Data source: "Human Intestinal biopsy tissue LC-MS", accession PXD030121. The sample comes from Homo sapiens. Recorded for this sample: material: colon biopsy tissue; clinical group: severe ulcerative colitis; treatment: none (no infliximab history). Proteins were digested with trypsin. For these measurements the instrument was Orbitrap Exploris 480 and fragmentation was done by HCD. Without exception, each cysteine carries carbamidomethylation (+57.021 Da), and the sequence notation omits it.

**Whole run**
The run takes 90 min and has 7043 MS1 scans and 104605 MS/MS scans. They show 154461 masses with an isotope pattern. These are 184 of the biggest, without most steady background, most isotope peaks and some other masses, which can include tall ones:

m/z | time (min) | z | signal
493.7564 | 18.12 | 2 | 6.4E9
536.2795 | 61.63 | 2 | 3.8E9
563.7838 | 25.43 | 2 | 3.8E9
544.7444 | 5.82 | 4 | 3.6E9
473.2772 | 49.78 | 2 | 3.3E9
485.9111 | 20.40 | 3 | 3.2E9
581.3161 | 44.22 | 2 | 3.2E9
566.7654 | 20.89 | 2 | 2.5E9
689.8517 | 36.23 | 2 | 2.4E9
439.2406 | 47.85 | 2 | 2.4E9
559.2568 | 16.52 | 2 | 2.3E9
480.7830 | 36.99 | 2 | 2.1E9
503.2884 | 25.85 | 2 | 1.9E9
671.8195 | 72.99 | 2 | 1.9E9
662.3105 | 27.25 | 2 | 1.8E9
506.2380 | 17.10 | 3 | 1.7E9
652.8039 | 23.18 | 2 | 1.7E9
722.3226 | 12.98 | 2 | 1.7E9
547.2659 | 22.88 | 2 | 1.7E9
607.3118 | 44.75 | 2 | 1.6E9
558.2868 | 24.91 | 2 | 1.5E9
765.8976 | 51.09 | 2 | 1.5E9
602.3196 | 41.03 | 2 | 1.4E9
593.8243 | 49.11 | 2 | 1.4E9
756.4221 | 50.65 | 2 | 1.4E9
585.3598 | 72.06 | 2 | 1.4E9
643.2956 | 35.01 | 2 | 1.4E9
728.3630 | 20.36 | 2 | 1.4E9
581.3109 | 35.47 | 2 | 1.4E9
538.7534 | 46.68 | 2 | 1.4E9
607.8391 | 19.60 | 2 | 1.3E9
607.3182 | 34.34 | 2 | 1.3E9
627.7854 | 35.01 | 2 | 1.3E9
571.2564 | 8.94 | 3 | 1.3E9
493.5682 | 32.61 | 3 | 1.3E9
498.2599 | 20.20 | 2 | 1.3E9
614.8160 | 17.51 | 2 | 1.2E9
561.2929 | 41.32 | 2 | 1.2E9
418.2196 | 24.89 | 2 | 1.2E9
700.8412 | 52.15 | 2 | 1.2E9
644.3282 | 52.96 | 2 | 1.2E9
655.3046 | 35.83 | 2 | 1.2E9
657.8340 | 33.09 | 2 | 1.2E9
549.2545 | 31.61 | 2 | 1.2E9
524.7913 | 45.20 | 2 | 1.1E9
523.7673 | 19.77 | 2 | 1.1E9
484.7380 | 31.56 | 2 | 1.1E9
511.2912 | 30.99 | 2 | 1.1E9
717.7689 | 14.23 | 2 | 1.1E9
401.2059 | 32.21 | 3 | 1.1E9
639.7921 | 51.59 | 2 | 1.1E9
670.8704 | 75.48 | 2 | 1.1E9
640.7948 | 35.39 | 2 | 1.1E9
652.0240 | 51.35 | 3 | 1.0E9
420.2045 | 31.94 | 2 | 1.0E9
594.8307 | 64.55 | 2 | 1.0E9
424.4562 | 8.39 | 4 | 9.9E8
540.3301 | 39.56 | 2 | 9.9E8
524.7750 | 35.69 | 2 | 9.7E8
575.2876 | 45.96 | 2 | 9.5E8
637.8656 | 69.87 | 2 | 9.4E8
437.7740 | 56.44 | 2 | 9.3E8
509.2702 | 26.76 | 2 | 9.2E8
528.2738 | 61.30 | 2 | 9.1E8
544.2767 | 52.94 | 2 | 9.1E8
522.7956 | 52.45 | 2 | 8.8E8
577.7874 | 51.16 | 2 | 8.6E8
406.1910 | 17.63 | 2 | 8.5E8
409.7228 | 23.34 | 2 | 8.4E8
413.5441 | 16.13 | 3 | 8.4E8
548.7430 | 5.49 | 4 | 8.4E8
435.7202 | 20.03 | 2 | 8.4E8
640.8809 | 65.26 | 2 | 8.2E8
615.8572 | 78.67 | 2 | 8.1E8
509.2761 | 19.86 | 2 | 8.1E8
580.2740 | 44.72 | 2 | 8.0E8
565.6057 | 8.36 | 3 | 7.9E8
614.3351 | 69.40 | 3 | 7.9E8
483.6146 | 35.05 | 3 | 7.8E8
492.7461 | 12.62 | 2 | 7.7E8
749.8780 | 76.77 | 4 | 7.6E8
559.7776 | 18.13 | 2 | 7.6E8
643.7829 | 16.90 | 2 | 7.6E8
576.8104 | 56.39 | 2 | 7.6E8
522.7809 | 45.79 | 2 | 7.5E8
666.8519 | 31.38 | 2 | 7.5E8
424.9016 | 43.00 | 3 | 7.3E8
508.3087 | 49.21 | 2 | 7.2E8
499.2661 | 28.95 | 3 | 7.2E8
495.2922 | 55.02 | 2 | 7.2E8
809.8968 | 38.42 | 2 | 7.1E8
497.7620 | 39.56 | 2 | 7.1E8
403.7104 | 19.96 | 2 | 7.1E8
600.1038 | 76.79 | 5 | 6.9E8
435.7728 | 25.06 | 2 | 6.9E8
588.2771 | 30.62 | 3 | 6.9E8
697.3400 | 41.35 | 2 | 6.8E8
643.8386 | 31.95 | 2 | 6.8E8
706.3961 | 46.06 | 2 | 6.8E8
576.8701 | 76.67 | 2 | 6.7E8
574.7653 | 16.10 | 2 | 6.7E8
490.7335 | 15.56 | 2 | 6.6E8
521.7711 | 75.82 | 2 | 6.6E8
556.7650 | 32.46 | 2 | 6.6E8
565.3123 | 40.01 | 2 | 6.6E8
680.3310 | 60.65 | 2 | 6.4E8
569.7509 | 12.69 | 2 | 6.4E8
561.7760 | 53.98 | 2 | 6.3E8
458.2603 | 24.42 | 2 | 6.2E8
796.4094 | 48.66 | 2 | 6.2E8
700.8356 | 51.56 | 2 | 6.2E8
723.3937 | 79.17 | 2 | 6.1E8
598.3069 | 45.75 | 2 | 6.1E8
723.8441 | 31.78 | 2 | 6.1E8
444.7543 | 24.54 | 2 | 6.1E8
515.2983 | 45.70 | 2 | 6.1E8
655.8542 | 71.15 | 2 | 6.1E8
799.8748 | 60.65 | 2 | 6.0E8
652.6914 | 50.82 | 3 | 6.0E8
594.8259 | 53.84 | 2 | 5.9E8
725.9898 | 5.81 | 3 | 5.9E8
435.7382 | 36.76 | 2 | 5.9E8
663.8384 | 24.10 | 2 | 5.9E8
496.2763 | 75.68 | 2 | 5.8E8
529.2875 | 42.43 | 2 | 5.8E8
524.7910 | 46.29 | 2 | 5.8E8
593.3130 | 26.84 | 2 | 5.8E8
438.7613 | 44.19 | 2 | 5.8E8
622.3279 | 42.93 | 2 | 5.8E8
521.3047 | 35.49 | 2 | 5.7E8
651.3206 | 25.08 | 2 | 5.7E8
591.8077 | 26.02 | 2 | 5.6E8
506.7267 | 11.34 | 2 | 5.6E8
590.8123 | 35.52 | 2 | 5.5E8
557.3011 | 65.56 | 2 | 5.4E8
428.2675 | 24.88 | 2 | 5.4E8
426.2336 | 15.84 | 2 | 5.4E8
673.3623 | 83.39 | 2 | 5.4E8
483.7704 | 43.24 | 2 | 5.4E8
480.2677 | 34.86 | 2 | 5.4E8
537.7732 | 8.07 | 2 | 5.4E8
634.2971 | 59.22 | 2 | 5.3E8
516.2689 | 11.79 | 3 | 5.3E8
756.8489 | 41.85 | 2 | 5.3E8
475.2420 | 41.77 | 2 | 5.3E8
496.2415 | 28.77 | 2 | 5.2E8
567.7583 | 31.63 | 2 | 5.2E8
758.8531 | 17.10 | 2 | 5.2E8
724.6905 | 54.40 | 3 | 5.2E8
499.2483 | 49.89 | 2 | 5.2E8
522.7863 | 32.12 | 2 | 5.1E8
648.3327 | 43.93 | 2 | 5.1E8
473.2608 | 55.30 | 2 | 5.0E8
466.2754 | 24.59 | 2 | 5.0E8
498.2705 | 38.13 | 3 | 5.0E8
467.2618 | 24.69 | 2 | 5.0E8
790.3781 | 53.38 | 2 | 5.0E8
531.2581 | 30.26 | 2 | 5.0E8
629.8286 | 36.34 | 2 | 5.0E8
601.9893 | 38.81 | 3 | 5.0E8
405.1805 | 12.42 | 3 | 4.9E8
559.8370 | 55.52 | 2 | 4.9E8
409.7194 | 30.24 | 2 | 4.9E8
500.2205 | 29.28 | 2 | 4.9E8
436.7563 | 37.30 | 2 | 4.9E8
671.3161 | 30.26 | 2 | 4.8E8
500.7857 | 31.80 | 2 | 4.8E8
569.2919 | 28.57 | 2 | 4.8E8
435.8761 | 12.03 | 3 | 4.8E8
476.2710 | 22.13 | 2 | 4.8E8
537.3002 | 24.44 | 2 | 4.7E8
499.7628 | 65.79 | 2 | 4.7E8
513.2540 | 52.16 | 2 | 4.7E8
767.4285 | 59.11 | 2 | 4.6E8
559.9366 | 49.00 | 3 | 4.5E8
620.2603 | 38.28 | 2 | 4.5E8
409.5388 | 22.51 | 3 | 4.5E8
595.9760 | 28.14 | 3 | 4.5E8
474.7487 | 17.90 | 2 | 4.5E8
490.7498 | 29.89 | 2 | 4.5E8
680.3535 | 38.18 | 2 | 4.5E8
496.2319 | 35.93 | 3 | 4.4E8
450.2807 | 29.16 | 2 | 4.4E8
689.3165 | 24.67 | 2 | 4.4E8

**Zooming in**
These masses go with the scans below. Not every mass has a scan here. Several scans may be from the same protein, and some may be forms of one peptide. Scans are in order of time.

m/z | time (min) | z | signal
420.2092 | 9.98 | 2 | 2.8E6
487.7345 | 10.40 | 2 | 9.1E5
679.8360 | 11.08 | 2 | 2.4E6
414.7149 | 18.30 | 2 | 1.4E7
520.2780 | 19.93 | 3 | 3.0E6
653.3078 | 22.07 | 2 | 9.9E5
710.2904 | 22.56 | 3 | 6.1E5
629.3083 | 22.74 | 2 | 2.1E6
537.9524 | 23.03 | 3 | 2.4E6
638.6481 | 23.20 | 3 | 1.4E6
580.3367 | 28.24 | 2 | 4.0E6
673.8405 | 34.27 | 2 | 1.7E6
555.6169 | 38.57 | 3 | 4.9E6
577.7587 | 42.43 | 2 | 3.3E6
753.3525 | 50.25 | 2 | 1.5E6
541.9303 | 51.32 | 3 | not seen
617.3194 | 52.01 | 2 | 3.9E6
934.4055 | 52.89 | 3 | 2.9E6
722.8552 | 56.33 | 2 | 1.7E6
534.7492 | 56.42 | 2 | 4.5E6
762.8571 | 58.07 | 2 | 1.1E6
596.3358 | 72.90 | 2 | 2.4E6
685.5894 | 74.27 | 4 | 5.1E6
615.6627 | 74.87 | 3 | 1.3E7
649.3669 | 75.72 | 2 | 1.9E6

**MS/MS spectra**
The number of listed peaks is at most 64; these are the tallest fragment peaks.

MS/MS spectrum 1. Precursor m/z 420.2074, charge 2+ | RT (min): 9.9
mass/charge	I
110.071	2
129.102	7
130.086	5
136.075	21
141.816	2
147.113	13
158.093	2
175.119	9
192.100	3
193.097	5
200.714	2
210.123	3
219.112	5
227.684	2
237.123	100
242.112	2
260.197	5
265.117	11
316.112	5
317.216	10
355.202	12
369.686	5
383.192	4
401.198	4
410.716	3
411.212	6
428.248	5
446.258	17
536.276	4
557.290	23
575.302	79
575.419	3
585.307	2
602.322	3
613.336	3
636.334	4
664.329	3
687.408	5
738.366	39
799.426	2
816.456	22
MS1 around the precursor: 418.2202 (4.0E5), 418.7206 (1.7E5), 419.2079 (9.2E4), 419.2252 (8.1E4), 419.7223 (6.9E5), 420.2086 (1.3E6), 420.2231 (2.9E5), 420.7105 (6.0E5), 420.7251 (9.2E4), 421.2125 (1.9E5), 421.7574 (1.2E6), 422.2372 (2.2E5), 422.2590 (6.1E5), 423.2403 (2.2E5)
Peak identities: y1 +K (147.113); y2 +L (260.197); y3 +G (317.216); y4 +E (446.258); y5 +E (575.302); y6 +Y (738.366); y6²⁺ (369.686); b2 +TY (265.117); y1-H2O (129.102); y1-NH3 (130.086); y4-H2O (428.248); y5-H2O (557.290); a2 (237.123); internal EEG (316.112); Imm-Y (136.075)
Candidate peptides:
#1 TYEEGLK - 0.90

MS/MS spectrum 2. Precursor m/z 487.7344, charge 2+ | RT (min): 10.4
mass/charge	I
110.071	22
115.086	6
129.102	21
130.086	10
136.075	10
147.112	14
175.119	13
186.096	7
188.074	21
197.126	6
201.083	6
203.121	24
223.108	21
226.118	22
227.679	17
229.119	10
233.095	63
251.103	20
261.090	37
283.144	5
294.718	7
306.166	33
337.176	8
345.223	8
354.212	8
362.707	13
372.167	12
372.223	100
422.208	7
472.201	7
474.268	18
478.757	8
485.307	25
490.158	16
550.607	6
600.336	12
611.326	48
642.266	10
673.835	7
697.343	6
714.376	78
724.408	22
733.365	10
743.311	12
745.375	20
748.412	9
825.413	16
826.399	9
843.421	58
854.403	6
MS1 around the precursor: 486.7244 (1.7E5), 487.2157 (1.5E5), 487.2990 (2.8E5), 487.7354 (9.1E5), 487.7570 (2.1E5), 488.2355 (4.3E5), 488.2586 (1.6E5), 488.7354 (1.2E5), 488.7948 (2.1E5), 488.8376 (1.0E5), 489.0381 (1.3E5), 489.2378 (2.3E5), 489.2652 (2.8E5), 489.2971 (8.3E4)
Peak identities: y1 +K (147.112); y3 +PQ (372.223); y4 +L (485.307); y5 +D (600.336); y6 +N (714.376); y7 +E (843.421); y7²⁺ (422.208); b2 +ME (261.090); b4 +ND (490.158); y1-H2O (129.102); y1-NH3 (130.086); y3-H2O (354.212); y6-NH3 (697.343); y7-H2O (825.413); y7-NH3 (826.399); a2 (233.095); internal PQ (226.118); internal DL (229.119); internal ENDL (472.201)
Candidate peptides:
#1 MENDLPQK - 0.99

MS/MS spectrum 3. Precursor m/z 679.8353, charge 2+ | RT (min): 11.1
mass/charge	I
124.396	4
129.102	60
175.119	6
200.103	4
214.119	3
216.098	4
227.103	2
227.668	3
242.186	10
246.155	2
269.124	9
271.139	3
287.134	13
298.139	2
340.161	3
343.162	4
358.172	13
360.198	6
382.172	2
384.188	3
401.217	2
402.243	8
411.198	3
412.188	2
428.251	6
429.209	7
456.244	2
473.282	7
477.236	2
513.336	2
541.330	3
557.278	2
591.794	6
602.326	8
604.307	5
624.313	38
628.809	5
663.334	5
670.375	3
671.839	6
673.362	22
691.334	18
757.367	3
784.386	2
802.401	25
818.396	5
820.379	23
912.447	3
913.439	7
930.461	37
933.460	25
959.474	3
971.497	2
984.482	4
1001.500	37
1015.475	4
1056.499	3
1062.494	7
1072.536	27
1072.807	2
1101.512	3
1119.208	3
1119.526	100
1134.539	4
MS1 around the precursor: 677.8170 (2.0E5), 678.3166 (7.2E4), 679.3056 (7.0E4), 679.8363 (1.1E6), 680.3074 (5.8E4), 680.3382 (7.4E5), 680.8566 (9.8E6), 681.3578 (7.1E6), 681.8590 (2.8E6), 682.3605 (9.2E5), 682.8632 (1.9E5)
Peak identities: y1 +R (175.119); y2 +A (246.155); y3 +N (360.198); y4 +I (473.282); y5 +E (602.326); y6 +A (673.362); y7 +E (802.401); y8 +Q (930.461); y9 +A (1001.500); y10 +A (1072.536); b3 +ASQ (287.134); b4 +A (358.172); b5 +A (429.209); y7-H2O (784.386); y8-H2O (912.447); y8-NH3 (913.439); y9-NH3 (984.482); y11-H2O²⁺ (591.794); b3-H2O (269.124); b4-H2O (340.161); b5-H2O (411.198); a5 (401.217); internal QAA (271.139)
Candidate peptides:
#1 ASQAAQEAEINAR - 0.99

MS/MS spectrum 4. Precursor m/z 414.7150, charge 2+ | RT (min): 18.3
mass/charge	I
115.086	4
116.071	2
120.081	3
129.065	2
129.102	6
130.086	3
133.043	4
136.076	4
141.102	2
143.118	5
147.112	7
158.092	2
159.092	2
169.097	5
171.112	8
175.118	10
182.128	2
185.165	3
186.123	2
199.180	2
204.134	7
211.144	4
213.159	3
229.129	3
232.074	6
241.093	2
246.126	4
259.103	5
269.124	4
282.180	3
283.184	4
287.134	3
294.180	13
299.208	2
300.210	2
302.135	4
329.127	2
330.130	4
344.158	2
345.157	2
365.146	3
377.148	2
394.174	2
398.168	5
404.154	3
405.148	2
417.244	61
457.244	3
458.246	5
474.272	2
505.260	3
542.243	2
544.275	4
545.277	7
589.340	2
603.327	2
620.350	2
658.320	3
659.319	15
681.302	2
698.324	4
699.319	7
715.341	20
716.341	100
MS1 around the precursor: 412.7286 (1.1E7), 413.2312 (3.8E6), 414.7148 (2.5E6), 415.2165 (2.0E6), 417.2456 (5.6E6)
Peak identities: y1 +K (147.112); y2 +F (294.180); y3 +Y (457.244); y4 +S (544.275); y5 +N (658.320); y6 +G (715.341); b2 +IG (171.112); y1-H2O (129.102); y1-NH3 (130.086); a2 (143.118); Imm-F (120.081); Imm-Y (136.076)
Candidate peptides:
#1 IGNSYFK - 0.99

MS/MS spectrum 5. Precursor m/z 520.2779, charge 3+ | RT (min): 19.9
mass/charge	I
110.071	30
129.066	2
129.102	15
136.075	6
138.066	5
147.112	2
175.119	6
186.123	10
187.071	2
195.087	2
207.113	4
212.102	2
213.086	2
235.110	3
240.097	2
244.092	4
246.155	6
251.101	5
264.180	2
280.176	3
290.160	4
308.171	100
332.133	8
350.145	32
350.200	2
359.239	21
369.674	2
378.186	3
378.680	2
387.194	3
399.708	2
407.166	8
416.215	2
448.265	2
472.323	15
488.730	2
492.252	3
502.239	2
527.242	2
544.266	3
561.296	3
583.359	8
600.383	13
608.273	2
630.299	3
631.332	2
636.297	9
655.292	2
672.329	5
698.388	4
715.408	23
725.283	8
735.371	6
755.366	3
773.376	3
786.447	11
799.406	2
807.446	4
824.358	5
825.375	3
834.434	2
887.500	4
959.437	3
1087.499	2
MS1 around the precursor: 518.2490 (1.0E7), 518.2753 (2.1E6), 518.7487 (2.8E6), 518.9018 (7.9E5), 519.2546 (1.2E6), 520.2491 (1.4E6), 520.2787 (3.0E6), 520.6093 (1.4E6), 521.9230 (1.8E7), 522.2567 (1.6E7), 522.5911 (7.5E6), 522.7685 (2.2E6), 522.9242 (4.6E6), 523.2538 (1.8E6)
Peak identities: y1 +R (175.119); y2 +A (246.155); y3 +L (359.239); y4 +L (472.323); y5 +Q (600.383); y6 +D (715.408); y7 +A (786.447); y8 +T (887.500); b2 +GK (186.123); b4 +TE (416.215); b5 +Q (544.266); b6 +Q (672.329); b7 +T (773.376); b7²⁺ (387.194); b9 +AD (959.437); b10 +Q (1087.499); y5-NH3 (583.359); y6-NH3 (698.388); b5-NH3 (527.242); b7-H2O (755.366); b7-H2O²⁺ (378.186); b7-NH3²⁺ (378.680)
Candidate peptides:
#1 GKTEQQTADQLLAR - 0.99

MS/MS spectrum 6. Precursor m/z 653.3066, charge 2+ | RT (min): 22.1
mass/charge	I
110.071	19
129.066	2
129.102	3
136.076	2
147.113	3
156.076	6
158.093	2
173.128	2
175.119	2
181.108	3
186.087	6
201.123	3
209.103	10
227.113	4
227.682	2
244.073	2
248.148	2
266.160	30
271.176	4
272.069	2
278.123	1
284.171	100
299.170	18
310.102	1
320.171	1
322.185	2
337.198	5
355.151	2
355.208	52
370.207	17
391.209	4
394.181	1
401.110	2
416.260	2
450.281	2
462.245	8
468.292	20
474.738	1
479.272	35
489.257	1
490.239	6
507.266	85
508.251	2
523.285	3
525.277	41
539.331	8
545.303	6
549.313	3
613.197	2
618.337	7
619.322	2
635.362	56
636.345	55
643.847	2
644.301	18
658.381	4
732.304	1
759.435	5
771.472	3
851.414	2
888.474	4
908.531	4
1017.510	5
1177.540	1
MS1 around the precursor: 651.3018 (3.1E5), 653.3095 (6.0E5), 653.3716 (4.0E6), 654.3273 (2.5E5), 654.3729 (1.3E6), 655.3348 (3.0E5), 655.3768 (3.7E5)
Peak identities: y1 +R (175.119); y3 +QL (416.260); y4 +E (545.303); y5 +I (658.381); y6 +T (759.435); y7 +E (888.474); y8 +E (1017.510); y9 +C (1177.540); y1-NH3 (158.093); y2-NH3 (271.176); b2-NH3 (272.069); b3-NH3 (401.110); precursor-H2O²⁺ (644.301)
Candidate peptides:
#1 QCEETIEQLR - 0.90

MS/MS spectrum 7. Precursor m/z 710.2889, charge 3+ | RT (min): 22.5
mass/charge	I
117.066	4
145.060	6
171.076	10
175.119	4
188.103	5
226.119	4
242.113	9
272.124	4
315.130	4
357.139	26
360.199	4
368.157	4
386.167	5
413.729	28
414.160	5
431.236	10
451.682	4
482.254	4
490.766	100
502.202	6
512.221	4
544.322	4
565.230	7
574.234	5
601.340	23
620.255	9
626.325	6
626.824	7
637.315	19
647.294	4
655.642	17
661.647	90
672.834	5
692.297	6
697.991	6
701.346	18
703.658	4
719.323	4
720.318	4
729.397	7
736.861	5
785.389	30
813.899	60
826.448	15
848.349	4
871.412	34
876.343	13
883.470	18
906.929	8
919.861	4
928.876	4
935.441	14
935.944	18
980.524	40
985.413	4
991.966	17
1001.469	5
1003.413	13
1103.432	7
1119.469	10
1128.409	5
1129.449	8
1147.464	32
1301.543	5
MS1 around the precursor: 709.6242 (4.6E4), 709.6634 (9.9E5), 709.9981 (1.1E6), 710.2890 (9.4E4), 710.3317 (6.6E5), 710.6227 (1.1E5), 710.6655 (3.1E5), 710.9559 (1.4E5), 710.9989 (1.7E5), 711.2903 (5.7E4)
Peak identities: y1 +R (175.119); y5 (620.255); y6 +V (719.323); y9 +PNA (1001.469); b9 (1128.409); y16-NH3²⁺ (919.861)
Candidate peptides:
#1 LCQCSDNIDPNAVGNCNR with a sodium ion in place of a proton (+21.982 Da); the site is not settled - 0.30

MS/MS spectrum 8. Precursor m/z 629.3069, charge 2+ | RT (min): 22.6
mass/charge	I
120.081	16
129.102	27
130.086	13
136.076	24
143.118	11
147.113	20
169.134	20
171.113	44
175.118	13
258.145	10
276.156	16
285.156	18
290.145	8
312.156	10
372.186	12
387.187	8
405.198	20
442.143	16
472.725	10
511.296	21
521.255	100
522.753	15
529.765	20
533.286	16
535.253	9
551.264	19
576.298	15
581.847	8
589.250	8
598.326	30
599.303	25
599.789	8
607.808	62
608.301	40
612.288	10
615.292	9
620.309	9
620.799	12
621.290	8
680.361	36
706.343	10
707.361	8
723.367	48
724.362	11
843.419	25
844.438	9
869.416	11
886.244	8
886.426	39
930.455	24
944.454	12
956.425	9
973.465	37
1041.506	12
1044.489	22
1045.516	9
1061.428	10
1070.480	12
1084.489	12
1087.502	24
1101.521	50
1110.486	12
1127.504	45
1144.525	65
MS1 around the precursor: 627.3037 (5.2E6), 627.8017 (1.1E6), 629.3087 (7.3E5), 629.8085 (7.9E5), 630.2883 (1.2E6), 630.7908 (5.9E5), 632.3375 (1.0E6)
Against scan 4, the neutral mass is about 429.18 Da heavier. The peaks in common include that scan's b2 and y1. Shifted by that mass: that scan's y2 to 723.367 (y5 here), y3 to 886.426 (y6 here), y4 to 973.465 (y7 here), y5 to 1087.502 (y8 here), y6 to 1144.525 (y9 here).
Peak identities: y1 +K (147.113); y2 +E (276.156); y3 +E (405.198); y4 +K(+43.01) (576.298); y5 +F (723.367); y6 +Y (886.426); y7 +S (973.465); y8 +N (1087.502); y9 +G (1144.525); b2 +IG (171.113); b3 +N (285.156); b4 +S (372.186); b5 +Y (535.253); y1-H2O (129.102); y1-NH3 (130.086); y2-H2O (258.145); y3-H2O (387.187); y5-NH3 (706.343); y7-NH3 (956.425); y8-NH3 (1070.480); y9-NH3 (1127.504); a2 (143.118); precursor-H2O²⁺ (620.309); precursor-NH3²⁺ (620.799); Imm-F (120.081); Imm-Y (136.076)
Candidate peptides:
#1 IGNSYFK(+43.01)EEK - 0.90

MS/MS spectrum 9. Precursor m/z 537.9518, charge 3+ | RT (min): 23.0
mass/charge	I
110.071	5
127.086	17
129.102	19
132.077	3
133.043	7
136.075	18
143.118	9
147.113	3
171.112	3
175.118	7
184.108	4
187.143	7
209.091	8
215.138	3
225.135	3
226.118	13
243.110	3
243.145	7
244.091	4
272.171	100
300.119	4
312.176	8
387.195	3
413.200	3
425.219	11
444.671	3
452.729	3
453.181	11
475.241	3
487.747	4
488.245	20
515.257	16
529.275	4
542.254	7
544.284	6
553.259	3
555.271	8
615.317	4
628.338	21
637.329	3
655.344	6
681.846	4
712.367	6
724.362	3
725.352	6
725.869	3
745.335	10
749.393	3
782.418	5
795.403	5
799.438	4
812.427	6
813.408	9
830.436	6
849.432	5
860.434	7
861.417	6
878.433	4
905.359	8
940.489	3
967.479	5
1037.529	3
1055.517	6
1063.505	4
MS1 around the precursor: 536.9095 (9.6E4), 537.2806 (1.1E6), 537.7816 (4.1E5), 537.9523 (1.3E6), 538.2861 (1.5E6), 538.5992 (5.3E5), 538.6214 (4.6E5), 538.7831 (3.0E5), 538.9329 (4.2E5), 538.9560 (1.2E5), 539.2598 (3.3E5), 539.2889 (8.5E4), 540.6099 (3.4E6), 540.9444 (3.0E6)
Peak identities: y1 +R (175.118); y2 +P (272.171); y3 +D (387.195); y4 +Q (515.257); y5 +L (628.338); y6 +K(+43.01) (799.438); y13²⁺ (749.393); b2 +NK (243.145); b5 +PSD (542.254); b6 +L (655.344); b7 +G (712.367); b8 +T (813.408); y6-NH3 (782.418); y8-NH3 (940.489); b2-H2O (225.135); b2-NH3 (226.118); b6-H2O (637.329); b8-H2O (795.403); b9-NH3 (967.479); internal LG-CO (143.118); internal LG (171.112); internal QD (244.091); internal PSD (300.119); internal PSDL (413.200)
Candidate peptides:
#1 NKPSDLGTK(+43.01)LQDPR - 0.90

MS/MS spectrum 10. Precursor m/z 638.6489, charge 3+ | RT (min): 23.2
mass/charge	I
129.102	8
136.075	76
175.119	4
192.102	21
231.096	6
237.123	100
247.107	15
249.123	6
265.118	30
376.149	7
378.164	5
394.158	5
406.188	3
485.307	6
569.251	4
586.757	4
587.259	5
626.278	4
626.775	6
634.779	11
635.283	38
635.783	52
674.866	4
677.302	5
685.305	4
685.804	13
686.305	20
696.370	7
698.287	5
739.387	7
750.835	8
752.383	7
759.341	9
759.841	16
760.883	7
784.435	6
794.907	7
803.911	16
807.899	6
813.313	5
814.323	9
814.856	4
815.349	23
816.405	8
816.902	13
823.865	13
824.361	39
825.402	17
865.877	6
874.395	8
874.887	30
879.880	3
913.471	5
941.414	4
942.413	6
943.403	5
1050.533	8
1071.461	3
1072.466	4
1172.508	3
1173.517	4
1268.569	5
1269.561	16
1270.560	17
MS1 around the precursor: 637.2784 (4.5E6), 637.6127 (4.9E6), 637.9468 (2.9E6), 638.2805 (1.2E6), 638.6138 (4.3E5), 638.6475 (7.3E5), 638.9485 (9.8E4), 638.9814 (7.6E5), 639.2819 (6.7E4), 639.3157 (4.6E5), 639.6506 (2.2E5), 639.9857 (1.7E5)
Peak identities: y4 (485.307); y7 +ANN (784.435); y8 +E (913.471); y9 +H (1050.533); y12²⁺ +GLK(+43.01) (696.370); y13²⁺ +E (760.883); y14²⁺ +E (825.402); b2 +TY (265.118); b3 +E (394.158); y1-H2O (129.102); y13-NH3²⁺ (752.383); y14-H2O²⁺ (816.405); y14-NH3²⁺ (816.902); b2-H2O (247.107); b3-H2O (376.149); a2 (237.123); Imm-Y (136.075)
Candidate peptides:
#1 TYEEGLK(+43.01)HEANNPQLK - 0.35

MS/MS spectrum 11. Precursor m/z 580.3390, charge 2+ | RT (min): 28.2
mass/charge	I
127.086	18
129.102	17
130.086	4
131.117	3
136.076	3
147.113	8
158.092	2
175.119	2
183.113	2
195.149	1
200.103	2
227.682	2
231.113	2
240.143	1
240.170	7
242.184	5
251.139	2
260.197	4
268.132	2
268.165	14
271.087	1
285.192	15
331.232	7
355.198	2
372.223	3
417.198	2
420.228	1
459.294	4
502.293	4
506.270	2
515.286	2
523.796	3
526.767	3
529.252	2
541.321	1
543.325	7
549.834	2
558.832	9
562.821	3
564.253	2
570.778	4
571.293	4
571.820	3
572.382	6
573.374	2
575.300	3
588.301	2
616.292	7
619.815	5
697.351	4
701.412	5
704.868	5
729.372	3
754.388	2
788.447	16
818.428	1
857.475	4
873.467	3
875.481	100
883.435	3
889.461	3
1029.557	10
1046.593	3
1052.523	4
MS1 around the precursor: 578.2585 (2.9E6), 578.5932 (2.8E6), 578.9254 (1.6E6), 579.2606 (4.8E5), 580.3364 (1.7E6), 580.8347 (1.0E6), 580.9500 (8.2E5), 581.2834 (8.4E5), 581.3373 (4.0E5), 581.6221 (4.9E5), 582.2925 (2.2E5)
Peak identities: y1 +K (147.113); y2 +I (260.197); y3 +A (331.232); y4 +Q (459.294); y5 +L (572.382); y6 +E (701.412); y7 +S (788.447); y8 +S (875.481); y9 +K(+43.01) (1046.593); y9²⁺ (523.796); b2 +LK(+43.01) (285.192); b3 +S (372.223); b5 +SE (588.301); y1-H2O (129.102); y1-NH3 (130.086); y2-H2O (242.184); y8-H2O (857.475); y9-NH3 (1029.557); y9-NH3²⁺ (515.286); b2-NH3 (268.165); b3-NH3 (355.198); b8-NH3 (883.435); precursor-NH3²⁺ (571.820); internal QA (200.103); internal SSEL (417.198)
Candidate peptides:
#1 LK(+43.01)SSELQAIK - 0.90

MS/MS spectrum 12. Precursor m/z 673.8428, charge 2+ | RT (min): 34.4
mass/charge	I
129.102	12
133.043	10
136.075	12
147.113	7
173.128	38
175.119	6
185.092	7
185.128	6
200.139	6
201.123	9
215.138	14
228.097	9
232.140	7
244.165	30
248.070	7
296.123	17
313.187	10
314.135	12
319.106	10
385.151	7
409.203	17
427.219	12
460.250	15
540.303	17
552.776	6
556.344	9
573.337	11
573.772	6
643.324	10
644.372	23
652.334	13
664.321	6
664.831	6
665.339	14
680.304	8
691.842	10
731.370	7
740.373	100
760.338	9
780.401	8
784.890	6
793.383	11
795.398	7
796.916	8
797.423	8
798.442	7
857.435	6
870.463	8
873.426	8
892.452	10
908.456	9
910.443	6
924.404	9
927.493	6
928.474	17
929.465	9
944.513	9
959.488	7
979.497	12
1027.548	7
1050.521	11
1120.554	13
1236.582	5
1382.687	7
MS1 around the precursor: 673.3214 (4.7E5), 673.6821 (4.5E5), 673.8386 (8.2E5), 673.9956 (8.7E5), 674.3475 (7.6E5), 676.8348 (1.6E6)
Peak identities: y1 +R (175.119); y2 +G (232.140); y4 +EV (460.250); y5 +I (573.337); y6 +A (644.372); y8 +EK(+43.01) (944.513); y9²⁺ +C (552.776); y7-NH3 (798.442); y8-NH3 (927.493); b3-H2O (385.151); a2 (215.138); precursor-H2O²⁺ (664.831); Imm-C(cam) (133.043)
Candidate peptides:
#1 ELCEK(+43.01)AIEVGR - 0.90

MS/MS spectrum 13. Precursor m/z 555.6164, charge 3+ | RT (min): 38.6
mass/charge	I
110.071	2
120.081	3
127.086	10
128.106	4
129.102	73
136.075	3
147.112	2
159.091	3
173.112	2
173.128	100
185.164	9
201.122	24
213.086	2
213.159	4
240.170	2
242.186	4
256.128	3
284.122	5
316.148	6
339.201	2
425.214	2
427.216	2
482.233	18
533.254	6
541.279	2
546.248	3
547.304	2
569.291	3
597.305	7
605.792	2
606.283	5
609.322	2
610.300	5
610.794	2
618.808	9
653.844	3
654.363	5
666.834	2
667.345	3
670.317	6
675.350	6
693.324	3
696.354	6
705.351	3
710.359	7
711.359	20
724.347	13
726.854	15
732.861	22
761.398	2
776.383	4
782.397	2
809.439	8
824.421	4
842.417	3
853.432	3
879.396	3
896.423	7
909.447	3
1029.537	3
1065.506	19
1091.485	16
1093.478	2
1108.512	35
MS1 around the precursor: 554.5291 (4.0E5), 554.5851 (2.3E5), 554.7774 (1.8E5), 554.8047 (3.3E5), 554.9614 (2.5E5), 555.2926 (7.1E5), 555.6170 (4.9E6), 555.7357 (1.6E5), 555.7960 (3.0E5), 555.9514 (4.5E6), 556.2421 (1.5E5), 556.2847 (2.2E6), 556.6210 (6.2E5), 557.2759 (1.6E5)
Peak identities: no ion series assigned
Candidate peptides: unassigned

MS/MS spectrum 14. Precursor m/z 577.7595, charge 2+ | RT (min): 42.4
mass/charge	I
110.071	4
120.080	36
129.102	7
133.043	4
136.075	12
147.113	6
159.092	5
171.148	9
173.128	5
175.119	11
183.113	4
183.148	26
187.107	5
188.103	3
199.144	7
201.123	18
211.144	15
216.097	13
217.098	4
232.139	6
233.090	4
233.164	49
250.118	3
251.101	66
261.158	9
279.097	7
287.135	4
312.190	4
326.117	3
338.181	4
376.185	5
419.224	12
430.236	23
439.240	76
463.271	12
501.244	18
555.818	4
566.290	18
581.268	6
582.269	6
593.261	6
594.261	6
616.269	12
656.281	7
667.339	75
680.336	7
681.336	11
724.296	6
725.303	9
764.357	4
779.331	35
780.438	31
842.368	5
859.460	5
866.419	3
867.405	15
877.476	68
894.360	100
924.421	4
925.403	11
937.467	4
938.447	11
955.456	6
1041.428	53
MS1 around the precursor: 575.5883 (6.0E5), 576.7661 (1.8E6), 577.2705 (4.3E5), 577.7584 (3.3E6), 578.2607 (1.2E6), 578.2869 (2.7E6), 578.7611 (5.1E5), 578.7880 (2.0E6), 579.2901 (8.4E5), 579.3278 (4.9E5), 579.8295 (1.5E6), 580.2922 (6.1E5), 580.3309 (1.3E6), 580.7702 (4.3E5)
Peak identities: y1 +R (175.119); y2 +Y (338.181); y3 +Y (501.244); y4 +D (616.269); y5 +Y (779.331); y6 +D (894.360); y7 +F (1041.428); b2 +IF (261.158); b3 +D (376.185); a2 (233.164); Imm-F (120.080); Imm-Y (136.075)
Candidate peptides:
#1 IFDYDYYR - 0.99

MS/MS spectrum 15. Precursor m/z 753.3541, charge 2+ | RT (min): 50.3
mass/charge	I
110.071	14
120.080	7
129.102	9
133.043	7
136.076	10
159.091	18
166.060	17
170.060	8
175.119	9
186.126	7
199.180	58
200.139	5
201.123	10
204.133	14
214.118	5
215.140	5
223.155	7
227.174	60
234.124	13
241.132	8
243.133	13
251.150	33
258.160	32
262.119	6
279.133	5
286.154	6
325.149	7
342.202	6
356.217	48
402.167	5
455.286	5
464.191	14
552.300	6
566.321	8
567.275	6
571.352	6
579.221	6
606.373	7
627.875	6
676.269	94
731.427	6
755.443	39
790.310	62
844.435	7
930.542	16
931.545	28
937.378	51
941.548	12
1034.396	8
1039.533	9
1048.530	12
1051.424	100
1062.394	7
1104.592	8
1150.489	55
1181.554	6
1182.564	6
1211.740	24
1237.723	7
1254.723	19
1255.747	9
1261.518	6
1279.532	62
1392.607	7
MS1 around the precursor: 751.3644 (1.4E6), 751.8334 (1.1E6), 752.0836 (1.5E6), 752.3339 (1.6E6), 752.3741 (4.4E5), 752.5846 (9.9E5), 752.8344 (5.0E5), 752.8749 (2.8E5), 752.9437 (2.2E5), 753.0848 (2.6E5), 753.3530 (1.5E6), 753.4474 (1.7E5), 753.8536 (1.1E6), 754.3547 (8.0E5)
Peak identities: y1 +R (175.119); y3 +CE (464.191); y4 +D (579.221); y5 +P (676.269); y6 +N (790.310); y7 +F (937.378); y8 +N (1051.424); y9 +V (1150.489); y10 +E (1279.532); y11 +L (1392.607); b2 +IL (227.174); b3 +E (356.217); b4 +V (455.286); y2-H2O (286.154); y8-NH3 (1034.396); y10-H2O (1261.518); b5-NH3 (552.300); a2 (199.180); internal VN (214.118); internal LE-CO (215.140); internal NF-CO (234.124); internal LE (243.133); internal NF (262.119); internal LEV (342.202); Imm-F (120.080); Imm-C(cam) (133.043)
Candidate peptides:
#1 ILEVNFNPDCER - 0.99

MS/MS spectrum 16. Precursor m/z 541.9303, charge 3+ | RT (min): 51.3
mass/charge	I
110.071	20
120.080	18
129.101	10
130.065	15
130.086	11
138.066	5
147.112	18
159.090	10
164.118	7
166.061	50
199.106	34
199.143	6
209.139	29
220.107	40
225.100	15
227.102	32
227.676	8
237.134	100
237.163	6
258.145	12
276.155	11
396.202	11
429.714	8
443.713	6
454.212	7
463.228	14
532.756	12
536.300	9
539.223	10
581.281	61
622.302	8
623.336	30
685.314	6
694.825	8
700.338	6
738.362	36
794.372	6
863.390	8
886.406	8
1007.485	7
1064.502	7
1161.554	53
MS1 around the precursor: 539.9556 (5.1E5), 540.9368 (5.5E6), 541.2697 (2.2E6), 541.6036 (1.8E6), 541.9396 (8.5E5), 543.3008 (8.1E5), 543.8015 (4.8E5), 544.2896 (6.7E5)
Peak identities: y1 +K (147.112); y2 +E (276.155); y4 +FL (536.300); y5 +S (623.336); y6 +D (738.362); y8 +T(-18.01)W (1007.485); y9 +G (1064.502); y9²⁺ (532.756); y10 +P (1161.554); y10²⁺ (581.281); b2 +VH (237.134); b4 +PE (463.228); b7 +PGT(-18.01) (700.338); b8²⁺ +W (443.713); y1-H2O (129.101); y1-NH3 (130.086); y2-H2O (258.145); y7-NH3²⁺ (454.212); y12-H2O²⁺ (685.314); a2 (209.139); internal PE-CO (199.106); internal PE (227.102); internal PGT(-18.01)WD (539.223); Imm-H (110.071); Imm-F (120.080); Imm-W (159.090)
Candidate peptides:
#1 VHPEPGT(-18.01)WDSFLEK - 0.85

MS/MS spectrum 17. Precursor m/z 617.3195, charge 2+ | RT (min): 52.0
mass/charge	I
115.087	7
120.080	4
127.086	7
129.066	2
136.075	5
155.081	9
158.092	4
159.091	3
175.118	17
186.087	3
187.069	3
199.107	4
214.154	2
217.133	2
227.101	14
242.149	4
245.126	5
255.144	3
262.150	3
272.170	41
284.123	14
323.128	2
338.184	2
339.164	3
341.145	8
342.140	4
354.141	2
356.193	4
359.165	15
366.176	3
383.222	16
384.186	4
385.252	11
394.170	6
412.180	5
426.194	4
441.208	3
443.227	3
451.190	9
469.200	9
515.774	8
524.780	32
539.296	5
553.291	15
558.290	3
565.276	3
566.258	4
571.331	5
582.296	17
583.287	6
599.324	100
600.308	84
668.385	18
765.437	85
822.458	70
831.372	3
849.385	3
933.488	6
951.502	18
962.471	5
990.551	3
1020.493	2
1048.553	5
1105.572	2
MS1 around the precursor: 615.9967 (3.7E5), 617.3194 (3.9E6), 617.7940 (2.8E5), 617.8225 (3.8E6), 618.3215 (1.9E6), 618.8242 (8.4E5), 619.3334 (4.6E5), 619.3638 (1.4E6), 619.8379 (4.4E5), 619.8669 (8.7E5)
Peak identities: y1 +R (175.118); y2 +P (272.170); y3 +L (385.252); y4 +W (571.331); y5 +P (668.385); y6 +P (765.437); y6²⁺ (383.222); y7 +G (822.458); y8 +E (951.502); y9 +P (1048.553); y9²⁺ (524.780); y10 +G (1105.572); y10²⁺ (553.291); b2 +AG (129.066); b3 +G (186.087); b5 +PE (412.180); b6 +G (469.200); b7 +P (566.258); b9 +PW (849.385); b10 +L (962.471); y2-NH3 (255.144); y8-H2O (933.488); y9-H2O²⁺ (515.774); b5-H2O (394.170); b6-H2O (451.190); b9-H2O (831.372); a3 (158.092); a5 (384.186); a6 (441.208); internal GP-CO (127.086); internal GP (155.081); internal EG (187.069); internal PE-CO (199.107); internal PE (227.101); internal GPE (284.123); internal GGPE (341.145); Imm-W (159.091)
Candidate peptides:
#1 AGGPEGPPWLPR - 0.99

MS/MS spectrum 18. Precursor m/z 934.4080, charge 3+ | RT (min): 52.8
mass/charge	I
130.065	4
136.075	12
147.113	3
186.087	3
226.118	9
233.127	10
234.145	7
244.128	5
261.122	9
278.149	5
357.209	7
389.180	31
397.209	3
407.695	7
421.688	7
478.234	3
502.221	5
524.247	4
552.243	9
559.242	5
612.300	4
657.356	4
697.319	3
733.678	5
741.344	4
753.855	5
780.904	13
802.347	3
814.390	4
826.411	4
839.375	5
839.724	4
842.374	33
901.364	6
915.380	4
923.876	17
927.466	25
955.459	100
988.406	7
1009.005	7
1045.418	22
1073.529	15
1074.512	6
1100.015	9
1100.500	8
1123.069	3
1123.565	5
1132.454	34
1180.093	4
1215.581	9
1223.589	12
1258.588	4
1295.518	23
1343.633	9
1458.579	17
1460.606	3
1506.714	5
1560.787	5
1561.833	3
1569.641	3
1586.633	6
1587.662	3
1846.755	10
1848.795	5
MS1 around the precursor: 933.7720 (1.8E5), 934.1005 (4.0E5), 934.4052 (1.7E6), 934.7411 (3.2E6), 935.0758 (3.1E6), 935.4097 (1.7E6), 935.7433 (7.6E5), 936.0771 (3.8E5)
Peak identities: y1 +K (147.113); y2 +S (234.145); y3 +Y (397.209); y5 +NT (612.300); y6 +E (741.344); y7 +C (901.364); y8 +S (988.406); y9 +G (1045.418); y10 +S (1132.454); y11 +Y (1295.518); y12 +Y (1458.579); y13 +Q (1586.633); y15 +PY (1846.755); y15²⁺ (923.876); b4 (502.221); b5 +G (559.242); b7 +PW (842.374); b7²⁺ (421.688); b8 +I (955.459); b8²⁺ (478.234); b10 +PY (1215.581); b11 +Q (1343.633); b12 +Y (1506.714); b12²⁺ (753.855); y13-NH3 (1569.641); y15-NH3²⁺ (915.380); a8 (927.466); internal PY-CO (233.127); internal PY (261.122); internal PYQ (389.180); internal PYQY (552.243); Imm-Y (136.075)
Candidate peptides:
#1 TREDGPWIPYQYYSGSCENTYSK - 0.99

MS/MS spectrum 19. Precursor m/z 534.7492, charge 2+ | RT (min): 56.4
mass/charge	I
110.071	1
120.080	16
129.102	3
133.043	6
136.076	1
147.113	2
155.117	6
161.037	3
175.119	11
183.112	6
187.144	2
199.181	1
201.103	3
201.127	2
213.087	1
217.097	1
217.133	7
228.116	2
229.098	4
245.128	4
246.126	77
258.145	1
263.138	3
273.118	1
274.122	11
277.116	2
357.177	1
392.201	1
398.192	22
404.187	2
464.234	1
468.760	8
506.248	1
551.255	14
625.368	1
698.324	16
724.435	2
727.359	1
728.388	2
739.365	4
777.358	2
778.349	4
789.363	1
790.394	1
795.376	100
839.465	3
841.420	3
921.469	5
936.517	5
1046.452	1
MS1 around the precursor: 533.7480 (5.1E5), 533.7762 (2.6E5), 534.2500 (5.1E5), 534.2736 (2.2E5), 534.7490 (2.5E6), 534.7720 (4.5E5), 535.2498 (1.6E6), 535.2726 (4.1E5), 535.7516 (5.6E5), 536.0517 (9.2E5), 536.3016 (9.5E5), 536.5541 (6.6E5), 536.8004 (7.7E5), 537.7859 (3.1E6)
Peak identities: y1 +R (175.119); y3 +ND (404.187); y4 +F (551.255); y5 +F (698.324); y6 +P (795.376); y6²⁺ (398.192); b2 +CL (274.122); y2-NH3 (273.118); y6-NH3 (778.349); a1 (133.043); a2 (246.126); internal PF-CO (217.133); internal PF (245.128); Imm-F (120.080)
Candidate peptides:
#1 CLPFFNDR - 0.99

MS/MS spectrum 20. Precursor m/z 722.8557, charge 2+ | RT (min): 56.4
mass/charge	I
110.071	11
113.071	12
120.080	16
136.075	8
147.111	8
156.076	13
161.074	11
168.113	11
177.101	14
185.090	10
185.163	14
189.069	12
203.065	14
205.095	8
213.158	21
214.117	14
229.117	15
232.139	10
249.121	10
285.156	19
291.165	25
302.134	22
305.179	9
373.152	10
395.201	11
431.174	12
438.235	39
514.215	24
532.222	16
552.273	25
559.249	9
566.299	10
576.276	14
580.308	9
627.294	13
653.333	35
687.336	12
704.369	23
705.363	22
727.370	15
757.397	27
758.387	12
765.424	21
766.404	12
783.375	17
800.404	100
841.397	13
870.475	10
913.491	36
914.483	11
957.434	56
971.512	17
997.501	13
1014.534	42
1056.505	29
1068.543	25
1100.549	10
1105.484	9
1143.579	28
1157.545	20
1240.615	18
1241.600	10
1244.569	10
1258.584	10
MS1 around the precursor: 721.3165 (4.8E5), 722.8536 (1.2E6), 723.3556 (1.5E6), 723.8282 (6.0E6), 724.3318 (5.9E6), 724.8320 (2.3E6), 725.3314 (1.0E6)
Peak identities: y2 +GR (232.139); y3 +Y (395.201); y4 +K(+43.01) (566.299); y5 +S (653.333); y6 +F (800.404); y7 +I (913.491); y8 +T (1014.534); y9 +E (1143.579); b2 +SD (203.065); b3 +V (302.134); b4 +E (431.174); b5 +T (532.222); y6-NH3 (783.375); y8-NH3 (997.501); b5-H2O (514.215); b6-H2O (627.294); Imm-F (120.080); Imm-Y (136.075)
Candidate peptides:
#1 SDVETIFSK(+43.01)YGR - 0.90

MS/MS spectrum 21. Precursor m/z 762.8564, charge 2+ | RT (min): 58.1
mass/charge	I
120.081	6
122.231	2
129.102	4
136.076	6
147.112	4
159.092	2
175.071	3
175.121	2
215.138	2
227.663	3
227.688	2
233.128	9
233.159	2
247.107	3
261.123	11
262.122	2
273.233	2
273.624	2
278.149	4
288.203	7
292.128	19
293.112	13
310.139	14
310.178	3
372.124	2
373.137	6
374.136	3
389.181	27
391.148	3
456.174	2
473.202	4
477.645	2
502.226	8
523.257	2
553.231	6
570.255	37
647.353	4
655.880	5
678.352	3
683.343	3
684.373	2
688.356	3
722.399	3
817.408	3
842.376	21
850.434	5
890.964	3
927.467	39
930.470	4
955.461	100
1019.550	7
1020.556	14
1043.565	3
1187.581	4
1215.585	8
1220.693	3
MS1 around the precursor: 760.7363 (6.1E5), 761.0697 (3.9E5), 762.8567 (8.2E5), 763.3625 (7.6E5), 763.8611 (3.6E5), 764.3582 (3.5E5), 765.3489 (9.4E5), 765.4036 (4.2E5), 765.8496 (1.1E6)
Relative to scan 18, the neutral mass is about 1276.50 Da lighter. Recurring here: scan 18's b4, b7, b8 and b10. Moved by the same mass: scan 18's y15 to 570.255 (y4 here).
Peak identities: y2 +QY (310.139); y3 +Y (473.202); y4 +P (570.255); y5 +I (683.343); b4 (502.226); b7 +GPW (842.376); b8 +I (955.461); b10 +PY (1215.585); y2-H2O (292.128); y2-NH3 (293.112); y3-NH3 (456.174); y4-NH3 (553.231); a8 (927.467); a10 (1187.581); internal PY-CO (233.128); internal PY (261.123); internal PYQ (389.181); Imm-Y (136.076); Imm-W (159.092)
Candidate peptides:
#1 TREDGPWIPYQY - 0.90

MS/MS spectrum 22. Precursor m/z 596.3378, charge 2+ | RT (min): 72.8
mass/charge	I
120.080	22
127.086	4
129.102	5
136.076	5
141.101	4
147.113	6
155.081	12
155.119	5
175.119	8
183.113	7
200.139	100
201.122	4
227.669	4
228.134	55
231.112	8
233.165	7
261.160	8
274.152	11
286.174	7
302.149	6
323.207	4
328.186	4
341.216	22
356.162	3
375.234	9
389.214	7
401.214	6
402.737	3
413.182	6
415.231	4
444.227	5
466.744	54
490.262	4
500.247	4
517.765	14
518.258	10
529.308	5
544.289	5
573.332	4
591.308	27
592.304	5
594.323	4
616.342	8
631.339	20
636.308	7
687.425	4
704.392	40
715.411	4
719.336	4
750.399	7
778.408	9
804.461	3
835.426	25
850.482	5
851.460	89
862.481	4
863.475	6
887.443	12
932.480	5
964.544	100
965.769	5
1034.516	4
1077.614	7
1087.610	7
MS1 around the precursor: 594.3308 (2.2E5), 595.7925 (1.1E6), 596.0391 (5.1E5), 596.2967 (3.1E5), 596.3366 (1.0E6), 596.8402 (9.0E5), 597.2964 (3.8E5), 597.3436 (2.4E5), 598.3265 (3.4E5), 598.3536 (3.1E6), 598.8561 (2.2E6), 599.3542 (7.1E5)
Peak identities: y1 +R (175.119); y3 +VT (375.234); y4 +D (490.262); y5 +T (591.308); y6 +L (704.392); y7 +F (851.460); y8 +L (964.544); b2 +NI (228.134); b3 +L (341.216); b3-H2O (323.207); a2 (200.139); internal VT-H2O (183.113); internal VT (201.122); internal LF-CO (233.165); internal LF (261.160); Imm-F (120.080)
Candidate peptides:
#1 NILFLTDVTR - 0.99

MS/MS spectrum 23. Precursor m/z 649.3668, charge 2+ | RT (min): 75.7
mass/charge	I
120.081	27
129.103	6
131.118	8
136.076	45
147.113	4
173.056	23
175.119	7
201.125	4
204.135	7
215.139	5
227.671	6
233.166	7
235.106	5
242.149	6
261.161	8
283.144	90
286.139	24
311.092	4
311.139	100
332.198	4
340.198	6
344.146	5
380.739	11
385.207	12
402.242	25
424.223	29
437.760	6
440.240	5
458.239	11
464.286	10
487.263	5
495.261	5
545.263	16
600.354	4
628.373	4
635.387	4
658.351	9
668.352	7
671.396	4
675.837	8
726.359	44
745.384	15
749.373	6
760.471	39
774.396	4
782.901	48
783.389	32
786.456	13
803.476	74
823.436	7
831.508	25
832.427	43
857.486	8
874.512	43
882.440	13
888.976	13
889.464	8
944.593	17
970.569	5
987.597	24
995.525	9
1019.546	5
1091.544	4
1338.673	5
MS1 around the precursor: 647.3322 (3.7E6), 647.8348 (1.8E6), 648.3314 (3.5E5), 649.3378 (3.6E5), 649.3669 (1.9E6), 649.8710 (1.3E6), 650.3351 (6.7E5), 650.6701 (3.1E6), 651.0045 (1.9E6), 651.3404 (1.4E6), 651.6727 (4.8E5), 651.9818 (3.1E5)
Peak identities: y1 +K (147.113); y2 +G (204.135); y4 +FL (464.286); y5 +K(+43.01) (635.387); y7 +PA (803.476); y7²⁺ (402.242); y8 +A (874.512); y8²⁺ (437.760); y9 +I (987.597); b2 +YF (311.139); b3 +I (424.223); b4 +A (495.261); y1-H2O (129.103); y7-NH3 (786.456); y8-NH3 (857.486); y9-NH3 (970.569); a2 (283.144); internal FI-CO (233.166); internal FI (261.161); internal FIA (332.198); internal PAK(+43.01) (340.198); internal PAK(+43.01)F (487.263); internal PAK(+43.01)FL (600.354); Imm-F (120.081); Imm-Y (136.076)
Candidate peptides:
#1 YFIAPAK(+43.01)FLGK - 0.90

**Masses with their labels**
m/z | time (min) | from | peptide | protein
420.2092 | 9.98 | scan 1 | TYEEGLK | STIP1
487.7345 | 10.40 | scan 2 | MENDLPQK | CD58
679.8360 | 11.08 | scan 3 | ASQAAQEAEINAR | LAMC1
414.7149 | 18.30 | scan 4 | IGNSYFK | STIP1
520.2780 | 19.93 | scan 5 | GKTEQQTADQLLAR | LAMC1
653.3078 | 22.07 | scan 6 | QCEETIEQLR | ZCCHC8
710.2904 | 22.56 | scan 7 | LCQCSDNIDPNAVGNCNR with a sodium ion in place of a proton (+21.982 Da) (unlocalised) (only a guess) | LAMC1, if the peptide is right
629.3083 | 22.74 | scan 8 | IGNSYFK(+43.01)EEK | STIP1
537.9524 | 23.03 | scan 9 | NKPSDLGTK(+43.01)LQDPR | STIP1
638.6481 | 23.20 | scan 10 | TYEEGLK(+43.01)HEANNPQLK (only a guess) | STIP1, if the peptide is right
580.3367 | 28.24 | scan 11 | LK(+43.01)SSELQAIK | RALY
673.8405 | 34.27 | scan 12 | ELCEK(+43.01)AIEVGR | STIP1
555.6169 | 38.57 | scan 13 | unassigned | -
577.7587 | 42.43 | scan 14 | IFDYDYYR | RALY
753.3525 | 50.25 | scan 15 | ILEVNFNPDCER | TTLL12
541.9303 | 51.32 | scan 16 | VHPEPGT(-18.01)WDSFLEK | SULT1A1
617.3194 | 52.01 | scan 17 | AGGPEGPPWLPR | TTLL12
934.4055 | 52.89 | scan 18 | TREDGPWIPYQYYSGSCENTYSK | LAMC1
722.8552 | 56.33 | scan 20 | SDVETIFSK(+43.01)YGR | RALY
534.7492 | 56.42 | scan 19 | CLPFFNDR | LAMC1
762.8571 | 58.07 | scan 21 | TREDGPWIPYQY | LAMC1
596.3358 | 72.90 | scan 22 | NILFLTDVTR | ENOPH1
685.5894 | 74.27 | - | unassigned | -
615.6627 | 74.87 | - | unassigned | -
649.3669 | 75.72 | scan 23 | YFIAPAK(+43.01)FLGK | LAMC1

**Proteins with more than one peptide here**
- Scans 1, 4, 8, 9 and 12: 5 peptides of Stress-induced-phosphoprotein 1 (STIP1, P31948). These scans cover residues 94-100, 161-174, 280-290 and 306-315 of its 543 residues. Scan 10 may belong here too.
- Scans 3, 5, 18, 19, 21 and 23: 6 peptides of Laminin subunit gamma-1 (LAMC1, P11047). These scans cover residues 166-188, 319-326, 558-568, 1328-1341 and 1492-1504 of its 1609 residues. Scan 7 may belong here too.
- Scans 11, 14 and 20: 3 peptides of RNA-binding protein Raly (RALY, Q9UKM9). These scans cover residues 36-47, 113-120 and 182-191 of its 306 residues.
- Scans 15 and 17: 2 peptides of Tubulin--tyrosine ligase-like protein 12 (TTLL12, Q14166). These scans cover residues 378-389 and 603-614 of its 644 residues.